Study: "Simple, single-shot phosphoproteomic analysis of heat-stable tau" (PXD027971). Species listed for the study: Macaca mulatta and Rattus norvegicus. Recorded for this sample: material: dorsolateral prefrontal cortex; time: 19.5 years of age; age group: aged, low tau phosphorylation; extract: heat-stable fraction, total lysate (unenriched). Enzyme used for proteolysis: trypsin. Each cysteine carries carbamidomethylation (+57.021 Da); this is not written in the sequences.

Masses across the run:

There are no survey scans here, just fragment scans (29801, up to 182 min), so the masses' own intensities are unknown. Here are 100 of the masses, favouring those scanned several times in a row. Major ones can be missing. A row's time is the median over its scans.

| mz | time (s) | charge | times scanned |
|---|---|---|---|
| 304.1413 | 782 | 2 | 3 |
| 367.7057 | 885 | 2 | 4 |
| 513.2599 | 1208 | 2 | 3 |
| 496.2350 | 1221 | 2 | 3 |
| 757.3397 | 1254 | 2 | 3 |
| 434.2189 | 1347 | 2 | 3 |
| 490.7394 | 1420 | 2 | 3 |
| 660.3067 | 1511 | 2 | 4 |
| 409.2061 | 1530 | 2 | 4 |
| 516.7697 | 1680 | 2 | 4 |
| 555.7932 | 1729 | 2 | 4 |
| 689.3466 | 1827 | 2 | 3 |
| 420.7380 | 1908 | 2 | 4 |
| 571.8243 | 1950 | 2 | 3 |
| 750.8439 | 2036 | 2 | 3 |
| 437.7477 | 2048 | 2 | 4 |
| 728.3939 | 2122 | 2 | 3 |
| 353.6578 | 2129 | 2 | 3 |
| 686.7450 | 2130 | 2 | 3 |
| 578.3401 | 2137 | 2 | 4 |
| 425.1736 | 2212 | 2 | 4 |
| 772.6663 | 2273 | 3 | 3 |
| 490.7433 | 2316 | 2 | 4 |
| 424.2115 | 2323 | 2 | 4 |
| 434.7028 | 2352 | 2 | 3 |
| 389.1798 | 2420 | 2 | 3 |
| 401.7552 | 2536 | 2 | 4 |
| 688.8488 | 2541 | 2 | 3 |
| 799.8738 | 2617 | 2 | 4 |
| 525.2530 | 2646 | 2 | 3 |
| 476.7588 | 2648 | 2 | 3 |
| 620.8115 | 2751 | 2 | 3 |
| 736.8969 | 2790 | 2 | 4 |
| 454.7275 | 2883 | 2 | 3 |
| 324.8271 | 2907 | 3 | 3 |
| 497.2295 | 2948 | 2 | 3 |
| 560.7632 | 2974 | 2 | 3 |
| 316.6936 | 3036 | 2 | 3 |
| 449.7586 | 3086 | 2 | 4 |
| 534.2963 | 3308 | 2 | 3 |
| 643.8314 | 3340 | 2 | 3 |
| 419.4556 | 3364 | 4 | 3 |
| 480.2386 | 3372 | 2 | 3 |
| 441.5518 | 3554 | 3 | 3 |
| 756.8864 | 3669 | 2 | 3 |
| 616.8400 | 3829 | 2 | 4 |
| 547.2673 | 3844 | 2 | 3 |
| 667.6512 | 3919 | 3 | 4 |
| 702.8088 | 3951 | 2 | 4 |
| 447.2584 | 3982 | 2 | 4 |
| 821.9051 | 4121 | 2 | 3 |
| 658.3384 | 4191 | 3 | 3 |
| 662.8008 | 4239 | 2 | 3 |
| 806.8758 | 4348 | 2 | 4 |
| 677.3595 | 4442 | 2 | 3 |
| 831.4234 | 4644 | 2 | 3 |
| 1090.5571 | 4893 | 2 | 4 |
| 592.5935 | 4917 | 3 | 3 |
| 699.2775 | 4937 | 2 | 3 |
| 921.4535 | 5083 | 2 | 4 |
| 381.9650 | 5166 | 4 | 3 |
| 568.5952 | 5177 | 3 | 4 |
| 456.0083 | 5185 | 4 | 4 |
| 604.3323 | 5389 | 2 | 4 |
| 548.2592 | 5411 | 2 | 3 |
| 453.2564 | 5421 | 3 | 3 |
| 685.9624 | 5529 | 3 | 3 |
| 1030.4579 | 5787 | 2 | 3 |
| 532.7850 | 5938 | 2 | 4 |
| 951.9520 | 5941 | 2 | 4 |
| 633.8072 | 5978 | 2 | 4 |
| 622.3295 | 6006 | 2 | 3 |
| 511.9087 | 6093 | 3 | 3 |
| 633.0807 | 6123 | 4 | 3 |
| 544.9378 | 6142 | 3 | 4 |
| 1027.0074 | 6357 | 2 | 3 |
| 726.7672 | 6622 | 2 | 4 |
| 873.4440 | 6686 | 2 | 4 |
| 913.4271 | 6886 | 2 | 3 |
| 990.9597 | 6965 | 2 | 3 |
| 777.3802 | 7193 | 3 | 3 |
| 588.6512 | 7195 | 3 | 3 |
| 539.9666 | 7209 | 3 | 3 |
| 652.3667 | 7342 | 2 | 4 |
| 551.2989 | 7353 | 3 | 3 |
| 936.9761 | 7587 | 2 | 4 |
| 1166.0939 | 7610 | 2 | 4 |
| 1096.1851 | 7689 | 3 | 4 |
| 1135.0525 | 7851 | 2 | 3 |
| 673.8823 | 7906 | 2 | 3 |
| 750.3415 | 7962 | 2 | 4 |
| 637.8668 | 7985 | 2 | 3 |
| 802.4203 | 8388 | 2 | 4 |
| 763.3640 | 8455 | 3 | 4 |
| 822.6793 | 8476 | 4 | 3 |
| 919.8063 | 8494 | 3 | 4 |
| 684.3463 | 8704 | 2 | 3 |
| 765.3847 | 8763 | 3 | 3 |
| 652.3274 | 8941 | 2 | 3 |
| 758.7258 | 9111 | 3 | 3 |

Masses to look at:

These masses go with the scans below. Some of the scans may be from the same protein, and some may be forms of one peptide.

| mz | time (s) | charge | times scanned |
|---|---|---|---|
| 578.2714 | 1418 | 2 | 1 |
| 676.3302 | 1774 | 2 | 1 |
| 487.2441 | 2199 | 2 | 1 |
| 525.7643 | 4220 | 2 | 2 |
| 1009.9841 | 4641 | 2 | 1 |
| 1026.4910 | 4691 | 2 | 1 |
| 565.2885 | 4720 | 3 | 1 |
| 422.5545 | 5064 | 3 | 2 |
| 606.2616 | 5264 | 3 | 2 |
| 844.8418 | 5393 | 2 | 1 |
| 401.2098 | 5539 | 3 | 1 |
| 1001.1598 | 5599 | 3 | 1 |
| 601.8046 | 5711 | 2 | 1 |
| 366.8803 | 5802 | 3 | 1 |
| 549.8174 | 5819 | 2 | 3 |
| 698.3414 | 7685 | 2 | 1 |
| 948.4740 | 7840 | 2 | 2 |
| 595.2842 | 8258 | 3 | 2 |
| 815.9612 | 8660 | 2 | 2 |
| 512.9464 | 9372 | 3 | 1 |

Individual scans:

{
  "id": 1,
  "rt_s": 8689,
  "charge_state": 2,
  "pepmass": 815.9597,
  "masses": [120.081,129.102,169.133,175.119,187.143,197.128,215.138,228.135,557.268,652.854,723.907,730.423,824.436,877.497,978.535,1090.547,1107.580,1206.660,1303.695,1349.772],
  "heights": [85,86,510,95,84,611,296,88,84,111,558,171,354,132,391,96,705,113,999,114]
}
Fragment annotation: 175.12: y1 +R | 730.42: y6 | 877.50: y7 +F | 978.54: y8 +T | 1107.58: y9 +Q(+0.98) | 1206.66: y10 +V | 1303.70: y11 +P | 215.14: b2 +IT | 1090.55: y9-NH3 | 197.13: b2-H2O | 187.14: a2 | 228.14: internal NL | 120.08: immonium F
Proposed peptides: {"ITIPVQ(+0.98)TFSNLQIR": "99%"}
Source protein: Glial fibrillary acidic protein (GFAP, I2CYJ9)

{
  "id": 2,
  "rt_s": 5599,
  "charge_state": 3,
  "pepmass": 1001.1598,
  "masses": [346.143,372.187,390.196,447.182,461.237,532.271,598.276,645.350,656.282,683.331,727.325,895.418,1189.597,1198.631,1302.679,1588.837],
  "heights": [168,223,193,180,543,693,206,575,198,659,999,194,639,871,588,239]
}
Fragment annotation: 390.20: y3 +ENK | 461.24: y4 +A | 532.27: y5 +A | 645.35: y6 +L | 1189.60: y11 | 1302.68: y12 +L | 656.28: b6 | 727.33: b7 +A | 895.42: b9 +PA | 372.19: y3-H2O
Proposed peptides: {"TPEAQEAPATQASSTTQLTDTQVLAAENK": "90%"}
Source protein: MAGE family member D2 (MAGED2, H9ES26)

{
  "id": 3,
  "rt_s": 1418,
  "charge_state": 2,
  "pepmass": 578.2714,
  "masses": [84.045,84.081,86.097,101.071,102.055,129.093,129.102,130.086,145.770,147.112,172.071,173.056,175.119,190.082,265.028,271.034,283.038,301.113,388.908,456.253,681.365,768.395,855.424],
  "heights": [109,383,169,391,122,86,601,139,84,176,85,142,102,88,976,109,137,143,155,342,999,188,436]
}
Fragment annotation: 175.12: y1 +R | 456.25: y4 +PSP | 681.37: y6 +PQ | 768.40: y7 +S | 855.42: y8 +S | 173.06: b2 +DG | 301.11: b3 +Q | 84.05: immonium Q-NH3 | 101.07: immonium Q
Proposed peptides: {"DGQSSPQPSPR": "99%"}
Source protein: Capping protein regulator and myosin 1 linker 1 (CARMIL1, A0A5F7ZH71)

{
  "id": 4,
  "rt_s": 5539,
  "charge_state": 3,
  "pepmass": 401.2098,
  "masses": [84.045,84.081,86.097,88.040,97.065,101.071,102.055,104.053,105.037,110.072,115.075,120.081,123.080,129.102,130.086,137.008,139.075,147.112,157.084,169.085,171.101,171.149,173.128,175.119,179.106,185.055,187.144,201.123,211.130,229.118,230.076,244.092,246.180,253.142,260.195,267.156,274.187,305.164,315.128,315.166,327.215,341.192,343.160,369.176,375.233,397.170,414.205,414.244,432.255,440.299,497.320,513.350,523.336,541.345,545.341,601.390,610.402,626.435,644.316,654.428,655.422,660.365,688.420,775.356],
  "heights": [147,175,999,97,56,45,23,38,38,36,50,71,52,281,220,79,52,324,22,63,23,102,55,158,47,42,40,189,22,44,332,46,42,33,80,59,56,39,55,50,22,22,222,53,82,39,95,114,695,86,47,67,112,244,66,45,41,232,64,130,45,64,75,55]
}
Fragment annotation: 175.12: y1 +R | 274.19: y2 +V | 375.23: y3 +T | 432.26: y4 +G | 545.34: y5 +L | 660.37: y6 +D | 230.08: b2 +DN | 343.16: b3 +L | 414.24: y4-H2O | 397.17: b4-NH3 | 88.04: a1 | 315.17: a3 | 173.13: internal TV-CO | 201.12: internal TV | 229.12: internal DL | 244.09: internal QD | 315.13: internal AQD | 84.05: immonium Q-NH3 | 86.10: immonium L/I | 101.07: immonium Q
Proposed peptides: {"DNLAQDLGTVR": "99%"}
Source protein: Glial fibrillary acidic protein (GFAP, I2CYJ9)

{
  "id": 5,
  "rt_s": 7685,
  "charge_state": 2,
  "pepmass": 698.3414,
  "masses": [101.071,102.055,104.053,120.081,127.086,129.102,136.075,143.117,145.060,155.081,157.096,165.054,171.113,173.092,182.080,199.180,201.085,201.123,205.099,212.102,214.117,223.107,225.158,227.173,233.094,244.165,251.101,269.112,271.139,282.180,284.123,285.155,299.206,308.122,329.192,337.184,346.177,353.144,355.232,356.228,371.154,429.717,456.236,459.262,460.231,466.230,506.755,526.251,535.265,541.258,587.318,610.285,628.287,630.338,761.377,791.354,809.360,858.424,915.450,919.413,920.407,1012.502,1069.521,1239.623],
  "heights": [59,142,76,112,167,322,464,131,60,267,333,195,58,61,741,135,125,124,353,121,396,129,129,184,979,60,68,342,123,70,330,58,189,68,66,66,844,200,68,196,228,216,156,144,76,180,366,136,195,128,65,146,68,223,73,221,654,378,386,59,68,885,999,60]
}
Fragment annotation: 182.08: y1 +Y | 269.11: y2 +S | 526.25: y5 +SLG | 809.36: y8 +PGE | 233.09: b2 +TM | 346.18: b3 +L | 459.26: b4 +L | 587.32: b5 +Q | 251.10: y2-H2O | 308.12: y3-H2O | 791.35: y8-H2O | 919.41: y9-H2O | 205.10: a2 | 284.12: internal PGE | 355.23: internal LLQ | 371.15: internal PGES | 541.26: internal PGESLG | 101.07: immonium Q | 102.06: immonium E | 104.05: immonium M | 136.08: immonium Y
Proposed peptides: {"TMLLQPGESLGSY": "99%"}
Source protein: Prostaglandin-H2 D-isomerase (PTGDS, F7EEW0)

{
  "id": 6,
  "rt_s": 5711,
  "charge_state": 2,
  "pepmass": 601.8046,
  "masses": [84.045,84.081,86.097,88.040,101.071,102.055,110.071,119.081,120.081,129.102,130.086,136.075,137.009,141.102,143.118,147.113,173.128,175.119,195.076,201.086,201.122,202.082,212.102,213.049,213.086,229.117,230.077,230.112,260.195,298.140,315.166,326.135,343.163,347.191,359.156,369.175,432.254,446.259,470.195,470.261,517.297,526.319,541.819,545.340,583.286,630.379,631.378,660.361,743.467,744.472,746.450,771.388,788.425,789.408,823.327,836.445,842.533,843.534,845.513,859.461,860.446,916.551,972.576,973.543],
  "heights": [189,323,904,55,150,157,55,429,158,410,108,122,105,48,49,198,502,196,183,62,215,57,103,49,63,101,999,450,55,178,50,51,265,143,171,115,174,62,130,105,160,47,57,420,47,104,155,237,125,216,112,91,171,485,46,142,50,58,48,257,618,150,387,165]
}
Relative to scan 4, the neutral mass is about 0.99 Da heavier. Recurring here: that scan's b2, b3, y1, y4, y5 and y6.
Fragment annotation: 175.12: y1 +R | 432.25: y4 +GTV | 545.34: y5 +L | 660.36: y6 +D | 789.41: y7 +Q(+0.98) | 860.45: y8 +A | 973.54: y9 +L | 230.08: b2 +DN | 343.16: b3 +L | 771.39: y7-H2O | 213.05: b2-NH3 | 326.14: b3-NH3 | 88.04: a1 | 202.08: a2 | 315.17: a3 | 86.10: immonium L/I
Proposed peptides: {"DNLAQ(+0.98)DLGTVR": "99%"}
Source protein: Glial fibrillary acidic protein (GFAP, I2CYJ9)

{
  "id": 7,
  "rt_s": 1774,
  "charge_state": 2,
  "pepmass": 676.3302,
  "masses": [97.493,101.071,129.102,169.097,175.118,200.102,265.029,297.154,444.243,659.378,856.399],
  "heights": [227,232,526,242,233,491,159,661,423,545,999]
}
Fragment annotation: 444.24: y4 | 856.40: y8 | 200.10: b2 +AQ | 297.15: b3 +P | 129.10: y1-H2O | 169.10: internal PA | 101.07: immonium Q
Proposed peptides: {"AQPAQPADEPAEK": "80%"}
Source protein: Proteasome subunit alpha type-1 (PSMA1, A0A5F8A2M6), if the peptide is right

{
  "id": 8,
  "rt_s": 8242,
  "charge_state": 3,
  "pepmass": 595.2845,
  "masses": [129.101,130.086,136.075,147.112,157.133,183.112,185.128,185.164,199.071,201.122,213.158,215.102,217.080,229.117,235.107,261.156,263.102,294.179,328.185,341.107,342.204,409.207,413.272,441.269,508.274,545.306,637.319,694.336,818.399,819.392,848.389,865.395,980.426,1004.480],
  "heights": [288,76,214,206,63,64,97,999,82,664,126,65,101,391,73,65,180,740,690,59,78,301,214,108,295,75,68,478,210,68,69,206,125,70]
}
Fragment annotation: 147.11: y1 +K | 294.18: y2 +F | 409.21: y3 +D | 508.27: y4 +V | 637.32: y5 +E | 694.34: y6 +G | 865.40: y8 +GN | 980.43: y9 +D | 213.16: b2 +VI | 328.19: b3 +D | 441.27: b4 +I | 129.10: y1-H2O | 130.09: y1-NH3 | 185.16: a2 | 413.27: a4 | 199.07: internal DT-H2O | 201.12: internal ID-CO | 215.10: internal VD | 217.08: internal DT | 229.12: internal ID | 235.11: internal FD-CO | 261.16: internal IF | 263.10: internal FD
Proposed peptides: {"VIDIFDTDGNGEVDFK": "99%"}
Source protein: Calcineurin subunit B type 1 (Ppp3r1, P63100, Rattus norvegicus)

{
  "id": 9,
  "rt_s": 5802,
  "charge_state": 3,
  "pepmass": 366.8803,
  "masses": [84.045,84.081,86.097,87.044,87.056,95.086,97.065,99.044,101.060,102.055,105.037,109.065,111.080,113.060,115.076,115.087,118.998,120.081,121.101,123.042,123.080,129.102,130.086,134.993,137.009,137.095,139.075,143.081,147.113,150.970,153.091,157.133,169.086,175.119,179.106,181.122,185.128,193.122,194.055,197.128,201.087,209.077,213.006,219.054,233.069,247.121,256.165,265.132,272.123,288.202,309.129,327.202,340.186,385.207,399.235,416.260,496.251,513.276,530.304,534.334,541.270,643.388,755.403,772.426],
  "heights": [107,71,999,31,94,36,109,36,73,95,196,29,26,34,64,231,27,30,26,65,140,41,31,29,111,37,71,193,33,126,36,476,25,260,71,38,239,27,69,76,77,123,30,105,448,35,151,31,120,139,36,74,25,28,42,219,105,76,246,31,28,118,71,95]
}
Fragment annotation: 175.12: y1 +R | 288.20: y2 +L | 416.26: y3 +Q | 530.30: y4 +N | 643.39: y5 +L | 772.43: y6 +E | 185.13: b2 +AL | 256.17: b3 +A | 327.20: b4 +A | 399.24: y3-NH3 | 513.28: y4-NH3 | 755.40: y6-NH3 | 157.13: a2 | 115.09: internal AA-CO | 143.08: internal AA | 201.09: internal AE | 272.12: internal AAE | 385.21: internal LAAE | 84.05: immonium E-H2O | 86.10: immonium L/I | 87.06: immonium N | 102.06: immonium E
Proposed peptides: {"ALAAELNQLR": "99%"}
Source protein: Glial fibrillary acidic protein (GFAP, I2CYJ9)

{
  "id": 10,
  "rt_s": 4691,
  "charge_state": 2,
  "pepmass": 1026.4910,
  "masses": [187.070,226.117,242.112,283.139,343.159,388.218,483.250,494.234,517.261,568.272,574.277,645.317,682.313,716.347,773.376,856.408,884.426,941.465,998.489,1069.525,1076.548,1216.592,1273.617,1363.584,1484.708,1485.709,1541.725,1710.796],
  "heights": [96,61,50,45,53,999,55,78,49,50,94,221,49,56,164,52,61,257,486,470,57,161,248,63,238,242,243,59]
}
Fragment annotation: 716.35: y8 | 773.38: y9 +G | 941.47: y11 +PA | 998.49: y12 +G | 1069.53: y13 +A | 1216.59: y14 +F | 1273.62: y15 +G | 1484.71: y17 +PN | 1541.73: y18 +G | 187.07: b2 +GE | 343.16: b4 +VG | 568.27: b7 +PAG | 226.12: internal GPA | 283.14: internal GPAG | 494.23: internal PAGPNG | 1485.71: y17 isotope
Proposed peptides: {"GEVGPAGPNGFAGPAGSAGQ(+0.98)PGAK": "75%"}
Source protein: Collagen alpha-2(I) chain (Col1a2, P02466, Rattus norvegicus), if the peptide is right

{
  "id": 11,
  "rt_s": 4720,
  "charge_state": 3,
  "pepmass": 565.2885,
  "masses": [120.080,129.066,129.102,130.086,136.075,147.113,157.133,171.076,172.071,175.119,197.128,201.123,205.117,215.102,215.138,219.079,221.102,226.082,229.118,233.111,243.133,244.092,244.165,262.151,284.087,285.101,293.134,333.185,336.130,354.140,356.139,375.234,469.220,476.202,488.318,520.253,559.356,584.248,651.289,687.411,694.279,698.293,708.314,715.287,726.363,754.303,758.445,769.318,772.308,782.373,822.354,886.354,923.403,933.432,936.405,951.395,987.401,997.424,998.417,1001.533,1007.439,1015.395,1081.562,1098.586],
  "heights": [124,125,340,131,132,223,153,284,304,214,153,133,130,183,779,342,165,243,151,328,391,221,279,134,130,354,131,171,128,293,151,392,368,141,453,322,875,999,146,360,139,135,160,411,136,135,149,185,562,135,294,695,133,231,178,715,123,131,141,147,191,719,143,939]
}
Fragment annotation: 175.12: y1 +R | 262.15: y2 +S | 375.23: y3 +L | 488.32: y4 +I | 559.36: y5 +A | 687.41: y6 +Q | 758.45: y7 +A | 1001.53: y9 +DQ | 1098.59: y10 +P | 726.36: y13++ +SEH | 243.13: b2 +LE | 936.41: b8 | 1007.44: b9 +A | 1081.56: y10-NH3 | 782.37: y14-NH3++ | 215.14: a2 | 336.13: internal SEH-H2O | 354.14: internal SEH
Proposed peptides: {"LESEHPDQAQAILSR": "99%"}
Source protein: Spectrin beta chain (SPTBN1, I0FIZ4)

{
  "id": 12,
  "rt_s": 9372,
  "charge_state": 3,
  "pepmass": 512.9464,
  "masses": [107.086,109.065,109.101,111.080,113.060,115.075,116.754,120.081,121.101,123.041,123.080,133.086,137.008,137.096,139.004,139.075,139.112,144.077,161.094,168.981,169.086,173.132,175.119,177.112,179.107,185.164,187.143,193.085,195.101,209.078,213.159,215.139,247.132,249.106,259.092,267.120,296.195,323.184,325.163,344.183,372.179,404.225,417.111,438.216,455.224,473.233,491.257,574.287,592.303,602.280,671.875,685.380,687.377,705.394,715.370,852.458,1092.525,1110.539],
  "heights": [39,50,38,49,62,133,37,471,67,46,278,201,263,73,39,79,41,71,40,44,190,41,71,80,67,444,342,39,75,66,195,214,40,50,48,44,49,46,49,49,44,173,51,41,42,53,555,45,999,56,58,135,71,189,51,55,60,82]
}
Fragment annotation: 175.12: y1 +R | 404.23: y3 +TQ | 491.26: y4 +S | 592.30: y5 +T | 705.39: y6 +L | 852.46: y7 +F | 1110.54: y9 +EE | 213.16: b2 +LV | 685.38: b6 | 574.29: y5-H2O | 687.38: y6-H2O | 1092.53: y9-H2O | 296.20: b3-H2O | 185.16: a2 | 187.14: internal TL-CO | 215.14: internal TL | 259.09: internal EE | 344.18: internal TLE | 372.18: internal LEE | 120.08: immonium F
Proposed peptides: {"LVTLEEFLTSTQR": "99%"}
Source protein: Nucleobindin-1 (NUCB1, F6ZVE3)

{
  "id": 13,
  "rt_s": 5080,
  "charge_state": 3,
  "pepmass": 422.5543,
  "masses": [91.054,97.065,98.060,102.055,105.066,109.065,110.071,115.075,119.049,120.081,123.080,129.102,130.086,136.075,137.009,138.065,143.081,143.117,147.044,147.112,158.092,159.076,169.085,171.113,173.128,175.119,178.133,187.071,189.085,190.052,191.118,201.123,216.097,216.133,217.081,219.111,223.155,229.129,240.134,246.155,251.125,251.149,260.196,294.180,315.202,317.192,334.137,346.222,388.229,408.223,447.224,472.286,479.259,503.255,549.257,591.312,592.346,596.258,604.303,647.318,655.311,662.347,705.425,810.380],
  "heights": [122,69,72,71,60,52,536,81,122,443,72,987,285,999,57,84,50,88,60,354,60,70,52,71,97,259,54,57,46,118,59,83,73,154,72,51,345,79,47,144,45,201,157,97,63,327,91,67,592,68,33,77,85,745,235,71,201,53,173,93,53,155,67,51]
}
Fragment annotation: 175.12: y1 +R | 246.16: y2 +A | 317.19: y3 +A | 388.23: y4 +A | 503.26: y5 +D | 604.30: y6 +T | 216.13: b2 +SK | 662.35: b6 | 158.09: y1-NH3 | 229.13: y2-NH3 | 334.14: internal FAD | 447.22: internal FADL | 120.08: immonium F
Proposed peptides: {"SKFADLTDAAAR": "99%"}
Source protein: Glial fibrillary acidic protein (GFAP, I2CYJ9)

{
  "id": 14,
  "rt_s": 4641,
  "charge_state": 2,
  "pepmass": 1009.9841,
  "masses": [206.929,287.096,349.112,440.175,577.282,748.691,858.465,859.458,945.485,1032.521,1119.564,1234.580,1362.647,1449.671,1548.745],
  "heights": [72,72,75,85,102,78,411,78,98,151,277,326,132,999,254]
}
Fragment annotation: 577.28: y5 | 858.47: y8 +PAL | 945.49: y9 +S | 1032.52: y10 +S | 1119.56: y11 +S | 1234.58: y12 +D | 1362.65: y13 +Q | 1449.67: y14 +S | 1548.75: y15 +V | 287.10: internal GND
Proposed peptides: {"LGNDAVSQDSSSPALSSVER": "90%"}
Source protein: Capping protein regulator and myosin 1 linker 1 (CARMIL1, A0A5F7ZH71)

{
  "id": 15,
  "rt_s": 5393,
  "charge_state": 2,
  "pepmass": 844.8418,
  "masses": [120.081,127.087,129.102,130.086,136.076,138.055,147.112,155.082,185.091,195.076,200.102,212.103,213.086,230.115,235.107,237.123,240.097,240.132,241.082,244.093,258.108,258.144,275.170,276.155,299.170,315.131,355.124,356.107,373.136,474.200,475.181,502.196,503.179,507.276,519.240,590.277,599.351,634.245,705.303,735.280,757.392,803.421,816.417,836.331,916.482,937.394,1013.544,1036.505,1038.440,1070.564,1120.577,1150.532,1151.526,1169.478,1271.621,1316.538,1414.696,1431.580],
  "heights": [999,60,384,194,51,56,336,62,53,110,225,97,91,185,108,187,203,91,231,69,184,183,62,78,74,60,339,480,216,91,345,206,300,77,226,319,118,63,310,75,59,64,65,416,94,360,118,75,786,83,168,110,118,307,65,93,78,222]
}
Fragment annotation: 147.11: y1 +K | 276.16: y2 +E | 519.24: y4 +NE | 590.28: y5 +A | 705.30: y6 +D | 937.39: y8 +TM | 1038.44: y9 +T | 1169.48: y10 +M | 1316.54: y11 +F | 1431.58: y12 +D | 258.11: b2 +QE | 373.14: b3 +D | 129.10: y1-H2O | 130.09: y1-NH3 | 258.14: y2-H2O | 240.10: b2-H2O | 241.08: b2-NH3 | 355.12: b3-H2O | 356.11: b3-NH3 | 502.20: b4-H2O | 503.18: b4-NH3 | 230.12: a2 | 244.09: internal NE | 315.13: internal ANE | 120.08: immonium F
Proposed peptides: {"QEDFMTTMDANEEK": "99%"}
Source protein: Spectrin beta chain (SPTBN1, I0FIZ4)

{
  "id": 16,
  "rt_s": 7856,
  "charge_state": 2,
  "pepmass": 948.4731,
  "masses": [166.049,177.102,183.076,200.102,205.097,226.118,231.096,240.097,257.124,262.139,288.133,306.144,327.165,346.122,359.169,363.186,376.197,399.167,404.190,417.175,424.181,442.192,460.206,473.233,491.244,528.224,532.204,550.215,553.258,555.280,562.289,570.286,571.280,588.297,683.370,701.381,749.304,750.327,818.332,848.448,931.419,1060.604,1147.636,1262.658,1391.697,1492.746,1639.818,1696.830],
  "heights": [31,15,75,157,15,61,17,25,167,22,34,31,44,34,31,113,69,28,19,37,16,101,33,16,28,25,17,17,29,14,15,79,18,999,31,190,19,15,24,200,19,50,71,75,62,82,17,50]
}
Fragment annotation: 262.14: y2 +DK | 363.19: y3 +T | 491.24: y4 +Q | 588.30: y5 +P | 701.38: y6 +L | 848.45: y7 +F | 1060.60: y9 +IV | 1147.64: y10 +S | 1262.66: y11 +D | 1391.70: y12 +E | 1492.75: y13 +T | 1639.82: y14 +F | 1696.83: y15 +G | 200.10: b2 +AQ | 257.12: b3 +G | 404.19: b4 +F | 749.30: b7 +TED | 473.23: y4-H2O | 570.29: y5-H2O | 683.37: y6-H2O | 183.08: b2-NH3 | 240.10: b3-NH3 | 818.33: b8-H2O | 931.42: b9-H2O | 376.20: a4 | 177.10: internal GF-CO | 205.10: internal GF | 226.12: internal PQ | 231.10: internal TE | 288.13: internal GFT-H2O | 306.14: internal GFT | 327.17: internal PQT | 346.12: internal TED | 442.19: internal PQTD
Proposed peptides: {"AQGFTEDSIVFLPQTDK": "99%"}
Source protein: Prostaglandin-H2 D-isomerase (PTGDS, F7EEW0)

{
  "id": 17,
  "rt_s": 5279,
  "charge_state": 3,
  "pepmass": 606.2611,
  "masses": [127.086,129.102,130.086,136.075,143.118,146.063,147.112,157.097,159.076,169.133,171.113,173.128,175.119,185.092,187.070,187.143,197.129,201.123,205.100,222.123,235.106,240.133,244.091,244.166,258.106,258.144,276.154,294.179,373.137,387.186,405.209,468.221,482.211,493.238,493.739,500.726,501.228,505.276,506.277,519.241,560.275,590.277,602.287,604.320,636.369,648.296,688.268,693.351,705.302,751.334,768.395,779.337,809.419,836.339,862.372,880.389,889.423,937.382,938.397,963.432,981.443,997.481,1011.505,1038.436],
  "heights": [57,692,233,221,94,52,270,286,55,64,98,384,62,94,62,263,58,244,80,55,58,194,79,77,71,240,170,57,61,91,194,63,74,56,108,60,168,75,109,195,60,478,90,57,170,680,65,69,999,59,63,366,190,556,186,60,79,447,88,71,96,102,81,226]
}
Compared with scan 15, this peptide measures about 128.09 Da heavier. Shared peaks include scan 15's y1, y2, y4, y5, y6, y8 and y9. Moved by the same mass: that scan's b3 to 501.23 (b4 here).
Fragment annotation: 147.11: y1 +K | 276.15: y2 +E | 519.24: y4 +NE | 590.28: y5 +A | 705.30: y6 +D | 836.34: y7 +M | 937.38: y8 +T | 1038.44: y9 +T | 501.23: b4 | 648.30: b5 +F | 779.34: b6 +M | 880.39: b7 +T | 981.44: b8 +T | 129.10: y1-H2O | 130.09: y1-NH3 | 258.14: y2-H2O | 387.19: y3-H2O | 688.27: y6-NH3 | 240.13: b2-NH3 | 185.09: b3-NH3++ | 862.37: b7-H2O | 963.43: b8-H2O | 482.21: b8-H2O++ | 159.08: internal DA-CO | 187.07: internal DA | 244.09: internal NE | 258.11: internal QE | 373.14: internal QED
Proposed peptides: {"KQEDFMTTMDANEEK": "99%"}
Source protein: Spectrin beta chain (SPTBN1, I0FIZ4)

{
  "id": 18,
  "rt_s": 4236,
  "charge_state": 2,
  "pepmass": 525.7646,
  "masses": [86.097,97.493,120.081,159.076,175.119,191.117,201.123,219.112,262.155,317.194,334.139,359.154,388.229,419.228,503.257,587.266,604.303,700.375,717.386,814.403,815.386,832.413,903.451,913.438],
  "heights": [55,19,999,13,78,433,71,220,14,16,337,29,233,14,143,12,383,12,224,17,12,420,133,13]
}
Compared with scan 13, the neutral mass is about 215.13 Da lighter. The peaks in common include scan 13's y1, y3, y4, y5 and y6.
Fragment annotation: 175.12: y1 +R | 317.19: y3 +AA | 388.23: y4 +A | 503.26: y5 +D | 604.30: y6 +T | 717.39: y7 +L | 832.41: y8 +D | 903.45: y9 +A | 219.11: b2 +FA | 334.14: b3 +D | 814.40: y8-H2O | 815.39: y8-NH3 | 191.12: a2 | 359.15: internal TDAA | 86.10: immonium L/I | 120.08: immonium F
Proposed peptides: {"FADLTDAAAR": "99%"}
Source protein: Glial fibrillary acidic protein (GFAP, I2CYJ9)

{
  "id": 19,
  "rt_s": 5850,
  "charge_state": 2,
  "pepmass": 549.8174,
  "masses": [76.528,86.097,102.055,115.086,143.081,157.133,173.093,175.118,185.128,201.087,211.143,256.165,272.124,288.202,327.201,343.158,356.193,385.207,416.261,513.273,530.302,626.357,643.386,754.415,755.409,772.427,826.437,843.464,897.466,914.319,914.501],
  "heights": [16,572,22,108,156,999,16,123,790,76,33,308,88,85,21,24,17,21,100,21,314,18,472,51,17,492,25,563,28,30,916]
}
Same neutral mass as scan 9, at another charge. The peaks in common include that scan's b3, b4, y1, y2, y3, y4, y5 and y6.
Fragment annotation: 175.12: y1 +R | 288.20: y2 +L | 416.26: y3 +Q | 530.30: y4 +N | 643.39: y5 +L | 772.43: y6 +E | 843.46: y7 +A | 914.50: y8 +A | 185.13: b2 +AL | 256.17: b3 +A | 327.20: b4 +A | 513.27: y4-NH3 | 626.36: y5-NH3 | 754.42: y6-H2O | 755.41: y6-NH3 | 826.44: y7-NH3 | 157.13: a2 | 115.09: internal AA-CO | 143.08: internal AA | 173.09: internal AE-CO | 201.09: internal AE | 272.12: internal AAE | 356.19: internal LNQ | 385.21: internal LAAE | 86.10: immonium L/I | 102.06: immonium E
Proposed peptides: {"ALAAELNQLR": "99%"}
Source protein: Glial fibrillary acidic protein (GFAP, I2CYJ9)

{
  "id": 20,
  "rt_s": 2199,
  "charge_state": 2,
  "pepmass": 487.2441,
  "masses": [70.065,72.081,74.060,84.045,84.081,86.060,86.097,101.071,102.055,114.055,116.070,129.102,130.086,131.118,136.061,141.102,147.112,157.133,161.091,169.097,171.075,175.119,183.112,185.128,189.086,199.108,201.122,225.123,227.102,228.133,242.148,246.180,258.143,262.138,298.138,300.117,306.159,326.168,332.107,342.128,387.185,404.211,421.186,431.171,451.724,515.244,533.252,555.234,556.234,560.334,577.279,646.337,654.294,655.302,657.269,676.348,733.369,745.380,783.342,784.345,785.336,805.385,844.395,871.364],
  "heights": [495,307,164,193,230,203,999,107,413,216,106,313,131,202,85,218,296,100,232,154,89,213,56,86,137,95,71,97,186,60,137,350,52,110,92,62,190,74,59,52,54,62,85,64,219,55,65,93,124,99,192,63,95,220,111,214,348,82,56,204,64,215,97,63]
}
Fragment annotation: 147.11: y1 +K | 246.18: y2 +V | 577.28: y5 +SED | 676.35: y6 +V | 805.39: y7 +E | 451.72: y8++ +P | 169.10: b2 +AP | 298.14: b3 +E | 129.10: y1-H2O | 130.09: y1-NH3 | 141.10: a2 | 326.17: internal PEV | 332.11: internal SED | 657.27: internal PEVSED | 70.07: immonium P | 72.08: immonium V | 84.05: immonium E-H2O | 84.08: immonium K-NH3 | 102.06: immonium E
Proposed peptides: {"APEVSEDVK": "99%"}
Source protein: MAGE family member D2 (MAGED2, H9ES26)

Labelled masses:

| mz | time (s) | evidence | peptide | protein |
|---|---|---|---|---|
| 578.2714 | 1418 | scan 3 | DGQSSPQPSPR | CARMIL1 |
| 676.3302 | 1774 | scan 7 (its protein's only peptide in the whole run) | AQPAQPADEPAEK (uncertain) | PSMA1, if the peptide is right (rests on one peptide) |
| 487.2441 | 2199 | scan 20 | APEVSEDVK | MAGED2 |
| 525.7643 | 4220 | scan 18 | FADLTDAAAR | GFAP |
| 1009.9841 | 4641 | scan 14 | LGNDAVSQDSSSPALSSVER | CARMIL1 |
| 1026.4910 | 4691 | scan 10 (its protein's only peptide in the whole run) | GEVGPAGPNGFAGPAGSAGQ(+0.98)PGAK (uncertain) | Col1a2, if the peptide is right (rests on one peptide) |
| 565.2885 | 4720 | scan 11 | LESEHPDQAQAILSR | SPTBN1 |
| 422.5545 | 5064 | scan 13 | SKFADLTDAAAR | GFAP |
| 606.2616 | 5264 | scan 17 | KQEDFMTTMDANEEK | SPTBN1 |
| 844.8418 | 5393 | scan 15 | QEDFMTTMDANEEK | SPTBN1 |
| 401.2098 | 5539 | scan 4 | DNLAQDLGTVR | GFAP |
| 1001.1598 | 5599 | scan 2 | TPEAQEAPATQASSTTQLTDTQVLAAENK | MAGED2 |
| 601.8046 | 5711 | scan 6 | DNLAQ(+0.98)DLGTVR | GFAP |
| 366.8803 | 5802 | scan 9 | ALAAELNQLR | GFAP |
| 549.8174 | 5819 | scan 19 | ALAAELNQLR | GFAP |
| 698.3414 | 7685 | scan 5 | TMLLQPGESLGSY | PTGDS |
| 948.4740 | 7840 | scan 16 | AQGFTEDSIVFLPQTDK | PTGDS |
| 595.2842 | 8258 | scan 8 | VIDIFDTDGNGEVDFK | Ppp3r1 |
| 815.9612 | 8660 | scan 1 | ITIPVQ(+0.98)TFSNLQIR | GFAP |
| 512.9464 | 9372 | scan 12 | LVTLEEFLTSTQR | NUCB1 |

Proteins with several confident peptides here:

- Scans 1, 4, 6, 9, 13, 18 and 19: 5 peptides of Glial fibrillary acidic protein (GFAP, I2CYJ9). These scans cover residues 96-105, 142-152, 259-270 and 377-390 of its 432 residues.
- Scans 2 and 20: 2 peptides of MAGE family member D2 (MAGED2, H9ES26). These scans cover residues 48-56 and 72-100 of its 606 residues.
- Scans 3 and 14: 2 peptides of Capping protein regulator and myosin 1 linker 1 (CARMIL1, A0A5F7ZH71). These scans cover residues 1196-1215 and 1321-1331 of its 1430 residues.
- Scans 5 and 16: 2 peptides of Prostaglandin-H2 D-isomerase (PTGDS, F7EEW0). These scans cover residues 93-105 and 169-185 of its 190 residues.
- Scans 11, 15 and 17: 3 peptides of Spectrin beta chain (SPTBN1, I0FIZ4). These scans cover residues 1022-1036 and 1210-1224 of its 2364 residues.